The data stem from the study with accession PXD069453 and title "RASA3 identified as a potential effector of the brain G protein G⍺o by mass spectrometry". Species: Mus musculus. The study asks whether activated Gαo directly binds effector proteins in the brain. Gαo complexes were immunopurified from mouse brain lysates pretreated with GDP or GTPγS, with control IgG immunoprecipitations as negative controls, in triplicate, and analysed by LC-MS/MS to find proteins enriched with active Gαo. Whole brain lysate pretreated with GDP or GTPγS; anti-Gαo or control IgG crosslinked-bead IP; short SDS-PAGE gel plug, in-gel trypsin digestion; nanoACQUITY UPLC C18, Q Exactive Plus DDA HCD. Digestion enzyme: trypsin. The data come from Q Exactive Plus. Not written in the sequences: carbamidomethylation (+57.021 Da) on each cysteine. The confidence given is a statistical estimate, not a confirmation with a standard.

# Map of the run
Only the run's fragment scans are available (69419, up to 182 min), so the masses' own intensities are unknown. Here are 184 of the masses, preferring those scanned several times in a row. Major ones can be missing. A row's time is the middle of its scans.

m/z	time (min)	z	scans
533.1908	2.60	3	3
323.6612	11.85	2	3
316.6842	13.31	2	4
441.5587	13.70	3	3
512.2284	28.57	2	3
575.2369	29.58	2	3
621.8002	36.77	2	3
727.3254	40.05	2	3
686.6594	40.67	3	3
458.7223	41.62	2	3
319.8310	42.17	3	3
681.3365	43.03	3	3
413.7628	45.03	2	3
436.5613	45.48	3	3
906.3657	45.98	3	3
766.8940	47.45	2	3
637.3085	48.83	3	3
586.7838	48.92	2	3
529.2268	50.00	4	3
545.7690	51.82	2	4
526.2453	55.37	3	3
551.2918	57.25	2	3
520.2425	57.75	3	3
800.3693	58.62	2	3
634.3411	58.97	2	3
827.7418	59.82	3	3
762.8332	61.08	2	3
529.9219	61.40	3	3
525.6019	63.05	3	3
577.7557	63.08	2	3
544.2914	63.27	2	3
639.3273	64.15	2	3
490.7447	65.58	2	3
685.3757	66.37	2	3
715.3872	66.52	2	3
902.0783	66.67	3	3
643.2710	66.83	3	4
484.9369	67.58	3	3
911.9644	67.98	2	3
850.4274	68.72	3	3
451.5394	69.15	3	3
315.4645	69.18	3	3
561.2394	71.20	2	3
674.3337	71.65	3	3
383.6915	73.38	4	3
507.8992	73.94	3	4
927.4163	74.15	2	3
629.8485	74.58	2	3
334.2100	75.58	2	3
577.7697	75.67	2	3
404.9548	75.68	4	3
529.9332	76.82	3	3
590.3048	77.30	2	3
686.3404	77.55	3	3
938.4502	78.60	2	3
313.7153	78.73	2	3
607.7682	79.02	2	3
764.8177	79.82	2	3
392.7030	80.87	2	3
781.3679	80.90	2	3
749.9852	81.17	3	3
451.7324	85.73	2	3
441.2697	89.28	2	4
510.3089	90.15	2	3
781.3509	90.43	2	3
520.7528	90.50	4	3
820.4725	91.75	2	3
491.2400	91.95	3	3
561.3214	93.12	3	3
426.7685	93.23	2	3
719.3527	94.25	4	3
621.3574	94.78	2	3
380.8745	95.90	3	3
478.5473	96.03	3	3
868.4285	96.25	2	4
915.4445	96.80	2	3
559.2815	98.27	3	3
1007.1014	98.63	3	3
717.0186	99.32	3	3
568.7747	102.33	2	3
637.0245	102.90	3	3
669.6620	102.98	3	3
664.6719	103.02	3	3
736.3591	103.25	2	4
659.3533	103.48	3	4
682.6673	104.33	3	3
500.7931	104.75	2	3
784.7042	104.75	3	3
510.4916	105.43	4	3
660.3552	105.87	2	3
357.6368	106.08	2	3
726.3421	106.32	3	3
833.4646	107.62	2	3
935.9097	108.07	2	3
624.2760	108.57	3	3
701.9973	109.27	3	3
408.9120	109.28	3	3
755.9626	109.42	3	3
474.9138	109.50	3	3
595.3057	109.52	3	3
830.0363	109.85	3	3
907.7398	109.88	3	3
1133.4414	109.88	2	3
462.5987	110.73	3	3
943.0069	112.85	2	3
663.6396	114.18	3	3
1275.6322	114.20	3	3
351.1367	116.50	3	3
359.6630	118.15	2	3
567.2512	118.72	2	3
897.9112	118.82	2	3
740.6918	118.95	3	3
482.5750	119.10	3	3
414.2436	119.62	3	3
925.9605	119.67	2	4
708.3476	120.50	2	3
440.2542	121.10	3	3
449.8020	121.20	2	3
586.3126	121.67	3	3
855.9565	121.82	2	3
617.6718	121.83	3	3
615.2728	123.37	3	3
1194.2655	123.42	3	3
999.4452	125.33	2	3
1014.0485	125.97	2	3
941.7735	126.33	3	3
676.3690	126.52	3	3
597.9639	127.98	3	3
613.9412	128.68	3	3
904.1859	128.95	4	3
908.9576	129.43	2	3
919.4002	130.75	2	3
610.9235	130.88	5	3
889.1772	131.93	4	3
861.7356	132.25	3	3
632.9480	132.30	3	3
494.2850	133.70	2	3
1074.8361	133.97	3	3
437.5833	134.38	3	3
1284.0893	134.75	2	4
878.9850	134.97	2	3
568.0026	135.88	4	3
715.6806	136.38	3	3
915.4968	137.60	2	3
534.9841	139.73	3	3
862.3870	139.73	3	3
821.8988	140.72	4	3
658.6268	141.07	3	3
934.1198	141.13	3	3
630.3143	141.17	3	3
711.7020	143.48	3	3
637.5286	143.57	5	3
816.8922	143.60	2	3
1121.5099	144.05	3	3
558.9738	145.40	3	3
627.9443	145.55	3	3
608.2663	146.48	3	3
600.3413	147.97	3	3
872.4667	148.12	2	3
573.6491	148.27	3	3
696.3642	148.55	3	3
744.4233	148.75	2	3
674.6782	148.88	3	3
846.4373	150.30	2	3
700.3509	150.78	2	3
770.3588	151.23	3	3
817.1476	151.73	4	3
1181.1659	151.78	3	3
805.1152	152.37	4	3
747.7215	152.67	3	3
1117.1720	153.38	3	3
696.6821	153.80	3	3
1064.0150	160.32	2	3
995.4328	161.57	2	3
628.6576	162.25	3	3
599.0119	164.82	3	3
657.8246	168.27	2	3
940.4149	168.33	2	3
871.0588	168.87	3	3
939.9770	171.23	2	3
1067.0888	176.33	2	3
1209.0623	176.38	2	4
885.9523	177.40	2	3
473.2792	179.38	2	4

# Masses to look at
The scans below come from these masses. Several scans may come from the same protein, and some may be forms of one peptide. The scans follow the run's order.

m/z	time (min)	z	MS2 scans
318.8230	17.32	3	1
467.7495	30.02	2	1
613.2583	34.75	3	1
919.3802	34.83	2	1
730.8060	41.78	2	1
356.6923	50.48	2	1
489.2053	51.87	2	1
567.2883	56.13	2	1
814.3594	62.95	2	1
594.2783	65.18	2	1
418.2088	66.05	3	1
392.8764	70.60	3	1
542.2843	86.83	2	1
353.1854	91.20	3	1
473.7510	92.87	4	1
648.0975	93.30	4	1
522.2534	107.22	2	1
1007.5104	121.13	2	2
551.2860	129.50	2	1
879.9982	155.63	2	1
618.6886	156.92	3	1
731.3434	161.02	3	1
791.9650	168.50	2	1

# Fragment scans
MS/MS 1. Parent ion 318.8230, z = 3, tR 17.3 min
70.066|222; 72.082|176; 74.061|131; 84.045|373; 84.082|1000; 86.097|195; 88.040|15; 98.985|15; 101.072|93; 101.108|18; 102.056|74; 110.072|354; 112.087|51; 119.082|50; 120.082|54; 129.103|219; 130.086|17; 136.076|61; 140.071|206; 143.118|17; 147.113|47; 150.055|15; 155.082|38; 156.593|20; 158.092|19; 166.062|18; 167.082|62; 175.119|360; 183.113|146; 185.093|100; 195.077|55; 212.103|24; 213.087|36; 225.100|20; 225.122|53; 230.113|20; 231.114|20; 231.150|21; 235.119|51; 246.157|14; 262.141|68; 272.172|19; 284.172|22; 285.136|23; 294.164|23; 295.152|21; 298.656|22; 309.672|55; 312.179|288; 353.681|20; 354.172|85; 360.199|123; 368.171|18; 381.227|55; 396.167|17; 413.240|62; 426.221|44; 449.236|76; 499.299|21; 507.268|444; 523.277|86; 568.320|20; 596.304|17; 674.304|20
Possible sequences:
1. ETQFHHR | 95%
Fragment matches: 84.045 Imm-E-H2O | 175.119 y1 | 110.072 Imm-H | 312.179 y2 | 74.061 Imm-T | 101.072 Imm-Q | 354.172 y5-NH3^2 | 449.236 y3 | 102.056 a1 | 120.082 Imm-F | 225.122 y3^2 | 112.087 Imm-R-NH3 | 213.087 b2-H2O | 298.656 y4^2 | 295.152 y2-NH3 | 156.593 y2^2 | 158.092 y1-NH3 | 596.304 y4

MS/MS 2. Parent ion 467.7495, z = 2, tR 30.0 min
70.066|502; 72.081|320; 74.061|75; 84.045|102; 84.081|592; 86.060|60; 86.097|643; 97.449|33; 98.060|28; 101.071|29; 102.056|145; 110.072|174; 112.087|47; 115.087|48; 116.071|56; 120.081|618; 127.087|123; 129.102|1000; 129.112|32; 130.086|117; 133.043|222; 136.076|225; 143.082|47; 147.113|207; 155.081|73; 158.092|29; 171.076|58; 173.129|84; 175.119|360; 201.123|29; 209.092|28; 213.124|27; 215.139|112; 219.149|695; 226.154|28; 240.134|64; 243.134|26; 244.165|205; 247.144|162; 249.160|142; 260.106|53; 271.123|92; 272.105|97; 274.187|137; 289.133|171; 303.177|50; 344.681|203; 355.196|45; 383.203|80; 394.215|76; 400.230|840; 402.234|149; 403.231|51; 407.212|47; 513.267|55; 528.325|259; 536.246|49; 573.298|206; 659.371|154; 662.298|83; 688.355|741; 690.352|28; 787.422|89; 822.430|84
Possible sequences:
1. FVCKPGAR | 99%
Fragment matches: 400.230 y4 | 688.355 y6 | 219.149 a2 | 120.081 Imm-F | 84.081 Imm-K-NH3 | 70.066 Imm-P | 175.119 y1 | 72.081 Imm-V | 528.325 y5 | 133.043 Imm-C(cam) | 344.681 y6^2 | 289.133 internal-CK | 247.144 b2 | 127.087 internal-PG-CO | 787.422 y7 | 383.203 y4-NH3 | 394.215 y7^2 | 155.081 internal-PG | 260.106 internal-VC | 303.177 y3 | 112.087 Imm-R-NH3 | 129.112 Imm-R | 158.092 y1-NH3 | 226.154 internal-KP

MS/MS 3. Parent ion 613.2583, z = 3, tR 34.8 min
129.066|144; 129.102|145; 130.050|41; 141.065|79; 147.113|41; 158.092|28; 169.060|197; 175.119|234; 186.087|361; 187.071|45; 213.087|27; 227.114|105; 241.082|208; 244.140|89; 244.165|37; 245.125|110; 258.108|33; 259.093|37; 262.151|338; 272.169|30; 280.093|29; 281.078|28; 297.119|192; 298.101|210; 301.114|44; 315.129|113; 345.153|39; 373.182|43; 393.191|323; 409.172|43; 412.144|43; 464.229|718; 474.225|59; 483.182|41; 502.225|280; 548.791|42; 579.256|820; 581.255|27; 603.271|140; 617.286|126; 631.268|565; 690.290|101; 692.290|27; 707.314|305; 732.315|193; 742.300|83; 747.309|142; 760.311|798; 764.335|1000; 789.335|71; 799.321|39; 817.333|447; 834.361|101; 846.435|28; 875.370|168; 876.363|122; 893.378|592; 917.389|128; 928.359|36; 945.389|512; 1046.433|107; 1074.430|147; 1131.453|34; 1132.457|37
Possible sequences:
1. SREEEEGQEGQDAMSR | 99%
Fragment matches: 764.335 y7 | 579.256 y5 | 760.311 b6 | 464.229 y4 | 893.378 y8 | 631.268 b5 | 945.389 b8 | 817.333 b7 | 186.087 internal-GQ | 262.151 y2 | 393.191 y3 | 707.314 y6 | 502.225 b4 | 175.119 y1 | 241.082 internal-EE-H2O | 169.060 internal-EG-H2O | 732.315 a6 | 297.119 internal-EGQ-H2O | 875.370 y8-H2O | 1074.430 b9 | 747.309 y7-NH3 | 603.271 a5 | 917.389 a8 | 315.129 internal-EGQ | 245.125 y2-NH3 | 1046.433 a9 | 227.114 b2-NH3 | 690.290 y6-NH3 | 244.140 b2 | 742.300 b6-H2O | 789.335 a7 | 187.071 internal-EG | 301.114 internal-GQD | 409.172 b7^2 | 373.182 b3 | 799.321 b7-H2O | 345.153 y6-H2O^2 | 259.093 internal-EE | 1132.457 b10 isotope | 928.359 b8-NH3 | 1131.453 b10 | 258.108 internal-QE | 158.092 y1-NH3

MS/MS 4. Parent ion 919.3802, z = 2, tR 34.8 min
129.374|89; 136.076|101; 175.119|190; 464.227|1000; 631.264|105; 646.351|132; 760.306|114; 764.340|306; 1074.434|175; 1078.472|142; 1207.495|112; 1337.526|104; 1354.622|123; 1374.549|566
The same neutral mass as scan 3, in a different charge state and at about the same time. The peaks in common include scan 3's b5, b6, b9, y1, y4 and y7.
Possible sequences:
1. SREEEEGQEGQDAMSR | 90%
Fragment matches: 464.227 y4 | 1374.549 b12 | 764.340 y7 | 175.119 y1 | 1074.434 b9 | 1078.472 y10 | 760.306 b6 | 1207.495 y11 | 631.264 b5

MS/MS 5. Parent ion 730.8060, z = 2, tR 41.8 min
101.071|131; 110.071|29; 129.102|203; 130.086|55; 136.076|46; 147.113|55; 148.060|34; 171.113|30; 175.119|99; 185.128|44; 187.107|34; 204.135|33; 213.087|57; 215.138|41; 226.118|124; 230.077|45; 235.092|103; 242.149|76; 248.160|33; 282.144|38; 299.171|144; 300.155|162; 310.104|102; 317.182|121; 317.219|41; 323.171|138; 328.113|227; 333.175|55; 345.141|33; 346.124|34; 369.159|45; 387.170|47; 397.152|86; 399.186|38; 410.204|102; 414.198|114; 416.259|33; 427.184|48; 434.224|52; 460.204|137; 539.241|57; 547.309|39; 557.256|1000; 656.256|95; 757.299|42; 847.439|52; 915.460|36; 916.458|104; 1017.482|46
Possible sequences: no peptide assigned

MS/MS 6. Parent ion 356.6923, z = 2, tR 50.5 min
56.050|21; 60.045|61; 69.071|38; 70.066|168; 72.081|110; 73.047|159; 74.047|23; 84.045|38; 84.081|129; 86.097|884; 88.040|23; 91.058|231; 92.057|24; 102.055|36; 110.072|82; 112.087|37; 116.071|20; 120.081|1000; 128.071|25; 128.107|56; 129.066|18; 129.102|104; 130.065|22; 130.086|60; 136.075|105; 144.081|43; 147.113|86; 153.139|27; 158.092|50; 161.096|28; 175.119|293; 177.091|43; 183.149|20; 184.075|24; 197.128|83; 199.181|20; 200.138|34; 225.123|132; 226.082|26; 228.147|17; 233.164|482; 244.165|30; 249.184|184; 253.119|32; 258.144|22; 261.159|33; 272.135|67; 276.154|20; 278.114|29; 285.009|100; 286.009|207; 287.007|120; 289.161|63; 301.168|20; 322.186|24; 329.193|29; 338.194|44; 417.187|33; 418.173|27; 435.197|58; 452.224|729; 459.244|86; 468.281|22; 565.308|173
Possible sequences: unassigned

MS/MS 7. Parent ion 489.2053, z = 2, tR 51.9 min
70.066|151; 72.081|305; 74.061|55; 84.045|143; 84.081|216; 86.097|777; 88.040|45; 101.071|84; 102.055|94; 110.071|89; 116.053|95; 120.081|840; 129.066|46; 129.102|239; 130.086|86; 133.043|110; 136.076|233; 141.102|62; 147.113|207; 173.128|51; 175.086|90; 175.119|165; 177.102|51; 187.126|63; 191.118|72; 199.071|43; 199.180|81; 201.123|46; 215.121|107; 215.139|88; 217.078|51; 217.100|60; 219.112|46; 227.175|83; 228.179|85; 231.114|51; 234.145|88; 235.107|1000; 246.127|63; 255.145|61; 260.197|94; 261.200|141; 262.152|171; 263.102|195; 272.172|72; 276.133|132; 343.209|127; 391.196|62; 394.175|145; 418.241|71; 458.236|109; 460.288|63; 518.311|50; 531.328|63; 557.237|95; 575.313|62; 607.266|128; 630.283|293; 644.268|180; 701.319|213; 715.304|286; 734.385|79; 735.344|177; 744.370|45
Possible sequences:
1. DFASYCSK | 99%
Fragment matches: 235.107 a2 | 120.081 Imm-F | 715.304 y6 | 129.102 y1-H2O | 136.076 Imm-Y | 84.081 Imm-K-NH3 | 147.113 y1 | 263.102 b2 | 644.268 y5 | 394.175 y3 | 133.043 Imm-C(cam) | 557.237 y4 | 234.145 y2 | 130.086 y1-NH3 | 88.040 a1

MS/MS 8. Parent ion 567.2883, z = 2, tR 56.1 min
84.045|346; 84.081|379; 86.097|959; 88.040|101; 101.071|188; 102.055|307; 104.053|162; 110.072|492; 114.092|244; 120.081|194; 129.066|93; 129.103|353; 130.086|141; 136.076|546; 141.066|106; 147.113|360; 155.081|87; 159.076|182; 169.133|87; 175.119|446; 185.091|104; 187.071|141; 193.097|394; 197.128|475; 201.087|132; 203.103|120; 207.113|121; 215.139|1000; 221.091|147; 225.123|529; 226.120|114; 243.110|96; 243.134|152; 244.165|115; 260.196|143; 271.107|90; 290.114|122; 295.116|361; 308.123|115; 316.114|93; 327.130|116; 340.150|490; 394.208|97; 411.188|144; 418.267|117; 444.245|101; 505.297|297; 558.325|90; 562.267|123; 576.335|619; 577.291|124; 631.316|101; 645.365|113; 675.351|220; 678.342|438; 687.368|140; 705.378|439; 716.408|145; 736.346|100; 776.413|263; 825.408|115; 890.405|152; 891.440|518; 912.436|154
Possible sequences:
1. ELDAEASGTLK | 99%
Fragment matches: 215.139 a2 | 86.097 Imm-L/I | 576.335 y6 | 225.123 b2-H2O | 891.440 y9 | 340.150 b3-H2O | 705.378 y7 | 84.081 Imm-K-NH3 | 147.113 y1 | 129.103 y1-H2O | 84.045 Imm-E-H2O | 102.055 a1 | 505.297 y5 | 776.413 y8 | 159.076 internal-AS | 243.134 b2 | 411.188 b4-H2O | 260.196 y2 | 187.071 internal-DA | 130.086 y1-NH3 | 687.368 y7-H2O | 201.087 internal-AE | 418.267 y4 | 141.066 internal-AS-H2O | 88.040 Imm-D | 316.114 internal-DAE | 558.325 y6-H2O
Likely also present: GYSFTTTAER (2+), giving 175.119 y1 | 221.091 b2 | 308.123 b3 | 577.291 y5 | 678.342 y6 | 825.408 y7 | 912.436 y8

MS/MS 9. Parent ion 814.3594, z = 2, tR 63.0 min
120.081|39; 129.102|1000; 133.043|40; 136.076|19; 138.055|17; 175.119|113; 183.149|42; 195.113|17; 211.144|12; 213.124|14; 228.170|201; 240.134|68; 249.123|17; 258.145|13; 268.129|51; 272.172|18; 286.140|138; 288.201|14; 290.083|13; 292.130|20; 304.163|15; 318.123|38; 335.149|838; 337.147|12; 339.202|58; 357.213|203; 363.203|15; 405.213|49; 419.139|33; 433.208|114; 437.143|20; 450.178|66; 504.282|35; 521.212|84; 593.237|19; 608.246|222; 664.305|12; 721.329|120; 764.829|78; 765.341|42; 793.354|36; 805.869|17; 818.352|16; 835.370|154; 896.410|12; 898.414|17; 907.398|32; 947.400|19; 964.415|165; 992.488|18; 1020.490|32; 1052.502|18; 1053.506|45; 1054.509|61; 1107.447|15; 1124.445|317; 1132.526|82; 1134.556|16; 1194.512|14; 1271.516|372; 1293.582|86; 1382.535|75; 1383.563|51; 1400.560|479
Possible sequences:
1. VKEFCENLSADCR | 90%
Fragment matches: 335.149 y2 | 1400.560 y11 | 1271.516 y10 | 1124.445 y9 | 608.246 y5 | 357.213 b3 | 228.170 b2 | 964.415 y8 | 835.370 y7 | 721.329 y6 | 175.119 y1 | 1293.582 b11 | 521.212 y4 | 764.829 y12^2 | 1382.535 y11-H2O | 240.134 internal-KE-H2O | 450.178 y3 | 339.202 b3-H2O | 405.213 internal-KEF | 133.043 Imm-C(cam) | 120.081 Imm-F | 318.123 y2-NH3 | 793.354 b6 | 504.282 b4 | 1020.490 b8 | 907.398 b7 | 992.488 a8 | 818.352 y7-NH3 | 290.083 internal-CE | 258.145 internal-KE | 211.144 b2-NH3

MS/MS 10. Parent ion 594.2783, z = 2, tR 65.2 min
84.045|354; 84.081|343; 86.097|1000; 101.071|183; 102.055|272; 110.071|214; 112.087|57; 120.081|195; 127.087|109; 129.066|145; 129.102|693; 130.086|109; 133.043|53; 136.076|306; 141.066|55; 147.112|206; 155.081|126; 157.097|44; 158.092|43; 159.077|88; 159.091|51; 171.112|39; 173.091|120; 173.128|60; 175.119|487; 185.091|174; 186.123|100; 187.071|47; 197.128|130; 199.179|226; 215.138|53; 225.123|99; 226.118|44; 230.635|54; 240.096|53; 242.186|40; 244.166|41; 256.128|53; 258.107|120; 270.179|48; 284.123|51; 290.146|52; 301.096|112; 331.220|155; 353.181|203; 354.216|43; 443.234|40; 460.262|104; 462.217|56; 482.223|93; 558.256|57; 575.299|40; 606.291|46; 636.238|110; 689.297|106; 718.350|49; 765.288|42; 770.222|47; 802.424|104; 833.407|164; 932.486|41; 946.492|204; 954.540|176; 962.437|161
Possible sequences:
1. [Gln->pyro-Glu]-QLQEMDERR | 99%
Fragment matches: 86.097 Imm-L/I | 175.119 y1 | 84.045 a1 | 102.055 Imm-E | 353.181 b3 | 101.071 Imm-Q | 331.220 y2 | 197.128 a2 | 689.297 y5-NH3 | 460.262 y3 | 225.123 b2 | 482.223 b4 | 112.087 Imm-R-NH3 | 558.256 y4-NH3 | 158.092 y1-NH3 | 443.234 y3-NH3

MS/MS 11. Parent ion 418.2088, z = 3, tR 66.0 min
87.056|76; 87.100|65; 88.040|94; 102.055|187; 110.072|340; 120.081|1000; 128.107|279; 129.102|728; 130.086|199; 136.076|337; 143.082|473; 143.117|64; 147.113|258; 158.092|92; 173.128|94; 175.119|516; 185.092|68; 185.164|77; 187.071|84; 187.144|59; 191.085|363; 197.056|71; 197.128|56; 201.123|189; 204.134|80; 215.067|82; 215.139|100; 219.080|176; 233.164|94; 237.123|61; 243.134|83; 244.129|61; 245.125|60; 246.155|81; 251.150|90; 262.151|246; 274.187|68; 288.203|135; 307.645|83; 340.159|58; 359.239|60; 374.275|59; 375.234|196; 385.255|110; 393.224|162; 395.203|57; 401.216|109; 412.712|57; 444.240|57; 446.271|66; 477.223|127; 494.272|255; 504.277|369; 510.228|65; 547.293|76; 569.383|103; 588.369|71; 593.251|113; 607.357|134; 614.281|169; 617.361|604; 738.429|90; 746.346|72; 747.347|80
Possible sequences:
1. KDFVGLDTDSR | 95%
Fragment matches: 120.081 Imm-F | 175.119 y1 | 262.151 y2 | 593.251 y5 | 88.040 Imm-D | 158.092 y1-NH3 | 547.293 b5 | 237.123 b4-NH3^2 | 244.129 b2 | 245.125 y2-NH3

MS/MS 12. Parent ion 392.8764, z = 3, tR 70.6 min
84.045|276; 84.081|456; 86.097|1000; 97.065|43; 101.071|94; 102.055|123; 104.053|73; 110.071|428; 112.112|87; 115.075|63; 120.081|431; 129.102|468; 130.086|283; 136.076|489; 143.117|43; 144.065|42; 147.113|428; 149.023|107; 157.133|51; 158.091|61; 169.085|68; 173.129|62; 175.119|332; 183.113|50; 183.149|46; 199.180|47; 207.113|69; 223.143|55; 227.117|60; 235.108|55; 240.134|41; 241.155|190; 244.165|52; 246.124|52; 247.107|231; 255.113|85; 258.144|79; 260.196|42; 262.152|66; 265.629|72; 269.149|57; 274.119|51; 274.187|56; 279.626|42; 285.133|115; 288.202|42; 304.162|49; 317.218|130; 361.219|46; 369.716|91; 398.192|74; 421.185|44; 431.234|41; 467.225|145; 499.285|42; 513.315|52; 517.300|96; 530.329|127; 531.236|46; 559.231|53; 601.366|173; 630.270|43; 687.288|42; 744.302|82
Possible sequences:
1. QYFHAGGVGLK | 99%
Fragment matches: 86.097 Imm-L/I | 136.076 Imm-Y | 129.102 y1-H2O | 84.081 Imm-K-NH3 | 120.081 Imm-F | 110.071 Imm-H | 147.113 y1 | 130.086 y1-NH3 | 84.045 Imm-Q-NH3 | 601.366 y7 | 317.218 y3 | 530.329 y6 | 285.133 internal-FH | 101.071 a1 | 369.716 y8^2 | 744.302 b7-NH3 | 559.231 b4-NH3 | 274.119 b2-H2O | 421.185 b3-H2O | 630.270 b5-NH3 | 260.196 y2 | 279.626 b4-H2O^2 | 687.288 b6-NH3

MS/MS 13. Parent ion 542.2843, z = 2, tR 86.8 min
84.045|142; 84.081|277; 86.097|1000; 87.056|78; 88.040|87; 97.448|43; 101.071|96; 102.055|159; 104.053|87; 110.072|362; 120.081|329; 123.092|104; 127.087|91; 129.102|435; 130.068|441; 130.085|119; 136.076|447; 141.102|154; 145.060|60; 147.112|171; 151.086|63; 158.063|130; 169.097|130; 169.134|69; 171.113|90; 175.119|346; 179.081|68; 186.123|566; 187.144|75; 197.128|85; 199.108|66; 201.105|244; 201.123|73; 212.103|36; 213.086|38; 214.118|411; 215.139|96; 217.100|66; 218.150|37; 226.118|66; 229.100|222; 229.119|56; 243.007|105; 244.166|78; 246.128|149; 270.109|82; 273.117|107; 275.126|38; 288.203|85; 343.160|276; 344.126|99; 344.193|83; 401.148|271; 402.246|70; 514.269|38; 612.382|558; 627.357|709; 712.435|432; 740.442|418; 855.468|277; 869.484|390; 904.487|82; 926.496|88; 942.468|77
Possible sequences:
1. [Delta:H(2)C(2)]-MADGAPLAGVR | 90%
Fragment matches: 86.097 Imm-L/I | 612.382 y6 | 130.068 a1 | 740.442 y8 | 175.119 y1 | 855.468 y9 | 401.148 b4 | 201.105 a2 | 229.100 b2 | 158.063 b1 | 344.126 b3 | 926.496 y10 | 88.040 Imm-D | 104.053 Imm-M | 402.246 y4 | 226.118 internal-GAP

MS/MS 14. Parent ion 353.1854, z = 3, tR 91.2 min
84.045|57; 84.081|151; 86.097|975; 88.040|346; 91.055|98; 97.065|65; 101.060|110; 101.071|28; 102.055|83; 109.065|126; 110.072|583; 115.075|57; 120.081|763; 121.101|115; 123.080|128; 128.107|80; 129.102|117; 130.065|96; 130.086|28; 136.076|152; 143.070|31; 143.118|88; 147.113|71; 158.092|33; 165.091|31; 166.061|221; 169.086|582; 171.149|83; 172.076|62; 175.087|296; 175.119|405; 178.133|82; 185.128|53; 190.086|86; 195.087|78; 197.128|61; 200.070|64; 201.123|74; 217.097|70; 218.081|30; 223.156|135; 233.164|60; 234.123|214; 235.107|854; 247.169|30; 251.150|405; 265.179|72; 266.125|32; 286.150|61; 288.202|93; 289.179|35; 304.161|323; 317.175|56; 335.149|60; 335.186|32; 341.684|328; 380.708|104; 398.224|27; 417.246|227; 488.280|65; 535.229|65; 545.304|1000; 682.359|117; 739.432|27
Possible sequences:
1. DFLHGALER | 99%
Fragment matches: 545.304 y5 | 86.097 Imm-L/I | 235.107 a2 | 120.081 Imm-F | 110.072 Imm-H | 175.119 y1 | 251.150 internal-LH | 88.040 a1 | 341.684 y6^2 | 304.161 y2 | 417.246 y3 | 223.156 internal-LH-CO | 682.359 y6 | 102.055 Imm-E | 195.087 internal-HG | 488.280 y4 | 286.150 y2-H2O | 84.045 Imm-E-H2O | 185.128 internal-AL | 158.092 y1-NH3 | 266.125 internal-HGA | 398.224 y7^2

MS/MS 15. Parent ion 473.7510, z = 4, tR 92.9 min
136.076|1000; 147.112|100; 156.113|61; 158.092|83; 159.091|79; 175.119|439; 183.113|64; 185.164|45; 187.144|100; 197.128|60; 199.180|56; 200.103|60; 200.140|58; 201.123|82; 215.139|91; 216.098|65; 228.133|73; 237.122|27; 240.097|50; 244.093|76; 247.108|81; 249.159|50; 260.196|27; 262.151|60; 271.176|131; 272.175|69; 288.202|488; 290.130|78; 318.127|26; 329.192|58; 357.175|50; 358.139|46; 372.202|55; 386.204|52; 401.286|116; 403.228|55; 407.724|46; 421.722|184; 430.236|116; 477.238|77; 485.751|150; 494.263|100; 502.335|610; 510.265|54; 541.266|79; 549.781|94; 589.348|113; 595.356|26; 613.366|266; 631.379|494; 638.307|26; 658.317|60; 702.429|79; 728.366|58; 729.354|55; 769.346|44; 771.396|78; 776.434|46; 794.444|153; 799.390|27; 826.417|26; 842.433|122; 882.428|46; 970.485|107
Possible sequences:
1. KDREELAQQYETILR | 99%
Fragment matches: 136.076 Imm-Y | 502.335 y4 | 631.379 y5 | 288.202 y2 | 175.119 y1 | 613.366 y5-H2O | 421.722 b7^2 | 794.444 y6 | 485.751 b8^2 | 271.176 y2-NH3 | 842.433 b7 | 401.286 y3 | 970.485 b8 | 187.144 internal-TI-CO | 549.781 b9^2 | 215.139 internal-TI | 158.092 y1-NH3 | 541.266 b9-NH3^2 | 771.396 b6 | 477.238 b8-NH3^2 | 197.128 internal-TI-H2O | 658.317 b5 | 200.103 internal-AQ | 386.204 b6^2 | 776.434 y6-H2O

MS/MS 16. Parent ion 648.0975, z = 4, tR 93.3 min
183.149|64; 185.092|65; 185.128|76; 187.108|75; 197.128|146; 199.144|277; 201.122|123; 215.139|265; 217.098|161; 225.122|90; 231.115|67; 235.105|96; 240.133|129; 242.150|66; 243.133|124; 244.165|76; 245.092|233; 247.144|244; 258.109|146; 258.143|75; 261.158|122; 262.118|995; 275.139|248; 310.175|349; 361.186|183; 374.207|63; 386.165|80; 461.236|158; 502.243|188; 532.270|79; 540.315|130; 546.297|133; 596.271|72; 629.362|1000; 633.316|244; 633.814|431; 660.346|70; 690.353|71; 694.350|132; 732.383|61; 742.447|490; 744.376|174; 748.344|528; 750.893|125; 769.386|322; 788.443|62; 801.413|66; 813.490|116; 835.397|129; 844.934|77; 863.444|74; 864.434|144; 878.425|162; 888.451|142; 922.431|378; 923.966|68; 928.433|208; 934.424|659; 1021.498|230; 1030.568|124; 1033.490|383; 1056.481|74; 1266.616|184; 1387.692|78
Possible sequences:
1. KAGITSALASSTLNNEELKNHVYK via the M+1 peak | 99%
Fragment matches: 629.362 b7 | 742.447 b8 | 310.175 y2 | 888.451 y15^2 | 546.297 y4 | 694.350 y11^2 | 540.315 b6-H2O | 240.133 b3-NH3 | 750.893 y12^2 | 1030.568 y8 | 813.490 b9 | 1387.692 y11 | 844.934 y14^2 | 660.346 y5 | 923.966 y16^2 | 242.150 internal-AGI | 801.413 y13^2 | 788.443 y6

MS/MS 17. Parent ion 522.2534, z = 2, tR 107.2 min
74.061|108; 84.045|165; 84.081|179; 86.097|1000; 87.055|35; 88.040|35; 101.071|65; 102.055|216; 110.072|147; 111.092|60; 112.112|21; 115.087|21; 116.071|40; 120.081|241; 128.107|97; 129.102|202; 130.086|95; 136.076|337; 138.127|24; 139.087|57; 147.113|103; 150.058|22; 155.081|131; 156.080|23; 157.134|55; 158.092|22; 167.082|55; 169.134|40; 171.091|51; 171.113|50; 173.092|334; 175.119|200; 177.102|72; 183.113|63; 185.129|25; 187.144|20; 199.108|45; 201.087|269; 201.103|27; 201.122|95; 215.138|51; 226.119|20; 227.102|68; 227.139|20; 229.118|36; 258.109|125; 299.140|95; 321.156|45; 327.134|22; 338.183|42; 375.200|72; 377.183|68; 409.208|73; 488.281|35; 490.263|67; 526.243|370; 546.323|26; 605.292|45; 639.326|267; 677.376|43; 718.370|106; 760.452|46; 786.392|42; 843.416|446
Possible sequences:
1. AEGFLGMYR | 99%
Fragment matches: 86.097 Imm-L/I | 843.416 y7 | 526.243 y4 | 136.076 Imm-Y | 173.092 a2 | 201.087 b2 | 639.326 y5 | 120.081 Imm-F | 102.055 Imm-E | 175.119 y1 | 84.045 Imm-E-H2O | 258.109 b3 | 375.200 internal-GFLG | 171.113 internal-LG | 321.156 y2-NH3 | 338.183 y2 | 786.392 y6 | 158.092 y1-NH3

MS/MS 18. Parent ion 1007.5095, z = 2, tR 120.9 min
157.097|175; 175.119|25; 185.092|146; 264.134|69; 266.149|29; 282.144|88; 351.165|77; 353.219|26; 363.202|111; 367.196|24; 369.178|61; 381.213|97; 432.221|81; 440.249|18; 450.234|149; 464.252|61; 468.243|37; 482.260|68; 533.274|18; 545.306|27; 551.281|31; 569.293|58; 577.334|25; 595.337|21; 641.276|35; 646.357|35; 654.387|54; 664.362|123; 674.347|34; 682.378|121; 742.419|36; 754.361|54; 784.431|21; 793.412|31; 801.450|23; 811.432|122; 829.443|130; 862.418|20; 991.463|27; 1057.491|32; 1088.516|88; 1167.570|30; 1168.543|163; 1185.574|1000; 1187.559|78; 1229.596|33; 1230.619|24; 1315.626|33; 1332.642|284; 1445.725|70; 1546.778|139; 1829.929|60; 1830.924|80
Possible sequences:
1. IAPESAIKFMAYEQ[Deamidated]MKR | 65%
2. anything else | 35%
Fragment matches: 1332.642 y10 | 664.362 b7-H2O | 682.378 b7 | 1445.725 y11 | 569.293 b6 | 1315.626 y10-NH3 | 551.281 b6-H2O | 175.119 y1

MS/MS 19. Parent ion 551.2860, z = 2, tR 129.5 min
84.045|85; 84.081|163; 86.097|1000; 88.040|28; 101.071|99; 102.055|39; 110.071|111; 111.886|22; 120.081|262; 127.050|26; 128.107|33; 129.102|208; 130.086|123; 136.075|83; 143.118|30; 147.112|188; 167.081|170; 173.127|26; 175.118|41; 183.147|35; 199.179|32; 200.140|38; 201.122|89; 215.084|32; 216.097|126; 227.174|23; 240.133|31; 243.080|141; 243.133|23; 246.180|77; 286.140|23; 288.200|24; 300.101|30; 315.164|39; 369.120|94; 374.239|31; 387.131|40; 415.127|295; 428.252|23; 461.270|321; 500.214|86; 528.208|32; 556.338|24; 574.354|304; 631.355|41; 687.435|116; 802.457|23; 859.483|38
Possible sequences:
1. [Gln->pyro-Glu]-QMGDILSQVK | 99%
Fragment matches: 86.097 Imm-L/I | 461.270 y4 | 574.354 y5 | 415.127 b4 | 129.102 y1-H2O | 147.112 y1 | 84.081 Imm-K-NH3 | 243.080 b2 | 216.097 internal-SQ | 130.086 y1-NH3 | 687.435 y6 | 101.071 Imm-Q | 201.122 internal-LS | 500.214 a5 | 84.045 a1 | 246.180 y2 | 387.131 a4 | 315.164 internal-SQV | 859.483 y8 | 528.208 b5 | 199.179 internal-IL-CO | 215.084 a2 | 374.239 y3 | 300.101 b3 | 88.040 Imm-D | 173.127 internal-LS-CO | 556.338 y5-H2O | 802.457 y7 | 428.252 internal-LSQV | 286.140 internal-GDI | 227.174 internal-IL

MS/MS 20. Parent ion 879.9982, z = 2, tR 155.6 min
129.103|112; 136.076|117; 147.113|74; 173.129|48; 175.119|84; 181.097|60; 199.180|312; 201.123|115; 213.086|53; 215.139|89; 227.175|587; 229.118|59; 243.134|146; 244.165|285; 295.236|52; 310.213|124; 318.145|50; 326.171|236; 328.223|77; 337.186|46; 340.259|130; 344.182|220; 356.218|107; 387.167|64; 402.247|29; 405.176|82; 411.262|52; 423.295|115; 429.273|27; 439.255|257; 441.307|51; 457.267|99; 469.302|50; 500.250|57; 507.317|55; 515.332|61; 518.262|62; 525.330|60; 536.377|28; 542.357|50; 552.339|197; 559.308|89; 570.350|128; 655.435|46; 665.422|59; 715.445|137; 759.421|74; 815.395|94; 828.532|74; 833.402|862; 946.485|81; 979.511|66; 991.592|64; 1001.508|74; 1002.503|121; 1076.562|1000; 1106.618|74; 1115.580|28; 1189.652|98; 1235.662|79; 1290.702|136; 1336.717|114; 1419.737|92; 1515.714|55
Possible sequences:
1. LLLETLPGYSLSLDPK | 99%
Fragment matches: 1076.562 y10 | 227.175 b2 | 199.180 a2 | 244.165 y2 | 326.171 internal-LDP | 344.182 internal-LET | 552.339 b5-H2O | 243.134 internal-LE | 1290.702 y12 | 340.259 b3 | 570.350 b5 | 136.076 Imm-Y | 201.123 internal-SL | 129.103 y1-H2O | 356.218 internal-LLE | 457.267 internal-LLET | 1189.652 y11 | 1419.737 y13 | 559.308 y5 | 215.139 internal-TL | 405.176 internal-PGYS | 759.421 y7 | 147.113 y1 | 979.511 y9 | 518.262 internal-PGYSL | 665.422 b6-H2O | 229.118 internal-LD | 213.086 internal-DP | 441.307 a4 | 318.145 internal-PGY | 469.302 b4 | 542.357 a5 | 173.129 internal-SL-CO

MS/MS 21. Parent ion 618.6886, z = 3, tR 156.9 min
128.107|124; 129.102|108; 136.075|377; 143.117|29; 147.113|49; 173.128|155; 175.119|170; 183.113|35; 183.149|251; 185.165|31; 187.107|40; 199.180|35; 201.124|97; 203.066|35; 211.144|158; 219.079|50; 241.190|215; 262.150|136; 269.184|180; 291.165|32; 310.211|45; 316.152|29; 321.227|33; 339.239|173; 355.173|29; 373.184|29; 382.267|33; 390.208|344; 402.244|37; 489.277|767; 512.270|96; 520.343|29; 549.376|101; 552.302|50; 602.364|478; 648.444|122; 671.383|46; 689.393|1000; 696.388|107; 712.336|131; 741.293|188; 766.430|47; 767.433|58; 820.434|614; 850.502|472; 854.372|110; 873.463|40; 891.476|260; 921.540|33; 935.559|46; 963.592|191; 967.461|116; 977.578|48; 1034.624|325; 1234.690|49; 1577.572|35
Possible sequences:
1. KPIPLVSDLAMSLVQSR | 99%
Fragment matches: 689.393 y6 | 489.277 y4 | 820.434 y7 | 602.364 y5 | 850.502 b8 | 390.208 y3 | 1034.624 b10 | 891.476 y8 | 183.149 internal-PI-CO | 963.592 b9 | 339.239 b3 | 175.119 y1 | 211.144 internal-PI | 173.128 internal-SL-CO | 262.150 y2 | 648.444 b6 | 549.376 b5 | 201.124 internal-SL | 512.270 internal-PLVSD | 219.079 internal-MS | 1234.690 b12-H2O | 671.383 y6-H2O | 310.211 internal-PLV | 873.463 y8-H2O | 187.107 internal-VS | 183.113 internal-SL-H2O | 203.066 internal-SD | 321.227 b3-H2O | 373.184 y3-NH3 | 316.152 internal-SDL

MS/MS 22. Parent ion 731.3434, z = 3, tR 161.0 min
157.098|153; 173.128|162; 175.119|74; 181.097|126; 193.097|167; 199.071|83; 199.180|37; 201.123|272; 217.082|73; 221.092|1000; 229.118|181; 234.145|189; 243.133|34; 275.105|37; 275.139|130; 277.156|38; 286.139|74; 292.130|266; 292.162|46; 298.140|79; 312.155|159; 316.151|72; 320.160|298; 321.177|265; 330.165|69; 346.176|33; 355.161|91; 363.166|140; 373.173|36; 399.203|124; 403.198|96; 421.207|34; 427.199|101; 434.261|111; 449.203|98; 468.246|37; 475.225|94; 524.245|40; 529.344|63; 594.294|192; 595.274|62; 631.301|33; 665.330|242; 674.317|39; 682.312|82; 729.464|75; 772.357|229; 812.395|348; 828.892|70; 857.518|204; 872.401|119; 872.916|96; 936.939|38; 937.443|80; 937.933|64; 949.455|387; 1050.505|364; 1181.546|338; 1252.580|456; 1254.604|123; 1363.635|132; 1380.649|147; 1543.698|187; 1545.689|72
Possible sequences:
1. YGVESIYQAMTHFACLSSK | 99%
Fragment matches: 221.092 b2 | 1252.580 y11 | 949.455 y8 | 1050.505 y9 | 1181.546 y10 | 320.160 b3 | 201.123 internal-SI | 292.130 internal-YQ | 321.177 y3 | 665.330 y6 | 772.357 y13^2 | 594.294 y5 | 234.145 y2 | 1543.698 y13 | 229.118 internal-VE | 193.097 a2 | 173.128 internal-SI-CO | 312.155 internal-ESI-H2O | 157.098 internal-GV | 363.166 internal-YQA | 434.261 y4 | 449.203 b4 | 199.071 internal-ES-H2O | 937.443 y16^2 isotope | 298.140 internal-VES-H2O | 286.139 internal-GVE | 217.082 internal-ES | 316.151 internal-VES | 828.892 y14^2 | 330.165 internal-ESI | 292.162 a3 | 936.939 y16^2 | 277.156 internal-IY | 373.173 internal-GVES | 421.207 a4

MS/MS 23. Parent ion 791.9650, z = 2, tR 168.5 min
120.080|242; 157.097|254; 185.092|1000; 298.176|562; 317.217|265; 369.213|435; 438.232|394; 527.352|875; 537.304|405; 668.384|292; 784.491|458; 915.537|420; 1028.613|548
Possible sequences:
1. [Delta:H(2)C(2)]-SALASVIMGLSPILGK | 90%
Fragment matches: 185.092 b2 | 527.352 y5 | 298.176 b3 | 1028.613 y10 | 784.491 y8 | 369.213 b4 | 915.537 y9 | 537.304 b6-H2O | 438.232 b5-H2O | 317.217 y3 | 157.097 a2

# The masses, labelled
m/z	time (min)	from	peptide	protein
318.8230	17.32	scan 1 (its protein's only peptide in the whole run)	ETQFHHR	Iqsec2 (rests on one peptide)
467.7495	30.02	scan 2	FVCKPGAR	Exoc4
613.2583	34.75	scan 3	SREEEEGQEGQDAMSR	Unc13a
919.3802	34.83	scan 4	SREEEEGQEGQDAMSR	Unc13a
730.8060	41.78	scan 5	unassigned	-
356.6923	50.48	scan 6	unassigned	-
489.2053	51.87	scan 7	DFASYCSK	Unc13a
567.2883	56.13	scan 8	ELDAEASGTLK	Unc13a
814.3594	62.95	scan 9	VKEFCENLSADCR	Ppp2r1a
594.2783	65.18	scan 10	[Gln->pyro-Glu]-QLQEMDERR	Fnbp1l
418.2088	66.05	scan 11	KDFVGLDTDSR	Trappc9
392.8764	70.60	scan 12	QYFHAGGVGLK	Unc13a
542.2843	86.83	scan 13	[Delta:H(2)C(2)]-MADGAPLAGVR	Sv2a
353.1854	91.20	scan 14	DFLHGALER	Unc13a
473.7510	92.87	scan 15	KDREELAQQYETILR	Sv2a
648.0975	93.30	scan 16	KAGITSALASSTLNNEELKNHVYK via the M+1 peak	Unc13a
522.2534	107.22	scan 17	AEGFLGMYR	Slc25a18
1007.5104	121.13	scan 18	IAPESAIKFMAYEQ[Deamidated]MKR (uncertain)	Slc25a25, if the peptide is right
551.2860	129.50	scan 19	[Gln->pyro-Glu]-QMGDILSQVK	Unc13a
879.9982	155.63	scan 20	LLLETLPGYSLSLDPK	Trappc9
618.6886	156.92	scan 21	KPIPLVSDLAMSLVQSR	Unc13a
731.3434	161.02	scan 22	YGVESIYQAMTHFACLSSK	Unc13a
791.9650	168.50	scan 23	[Delta:H(2)C(2)]-SALASVIMGLSPILGK	Ppp2r1a

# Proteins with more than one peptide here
- Scans 3, 4, 7, 8, 12, 14, 16, 19, 21 and 22: 9 peptides of Protein unc-13 homolog A (Unc13a, Q4KUS2). These scans cover residues 440-455, 507-547, 878-896, 1171-1179, 1248-1255, 1286-1296, 1327-1336 and 1480-1490 of its 1712 residues.
- Scans 9 and 23: 2 peptides of Serine/threonine-protein phosphatase 2A 65 kDa regulatory subunit A alpha isoform (Ppp2r1a, Q76MZ3). These scans cover residues 306-318 and 343-358 of its 589 residues.
- Scans 11 and 20: 2 peptides of Trafficking protein particle complex subunit 9 (Trappc9, Q3U0M1). These scans cover residues 185-195 and 431-446 of its 1148 residues.
- Scans 13 and 15: 2 peptides of Synaptic vesicle glycoprotein 2A (Sv2a, Q9JIS5). These scans cover residues 113-123 and 143-157 of its 742 residues.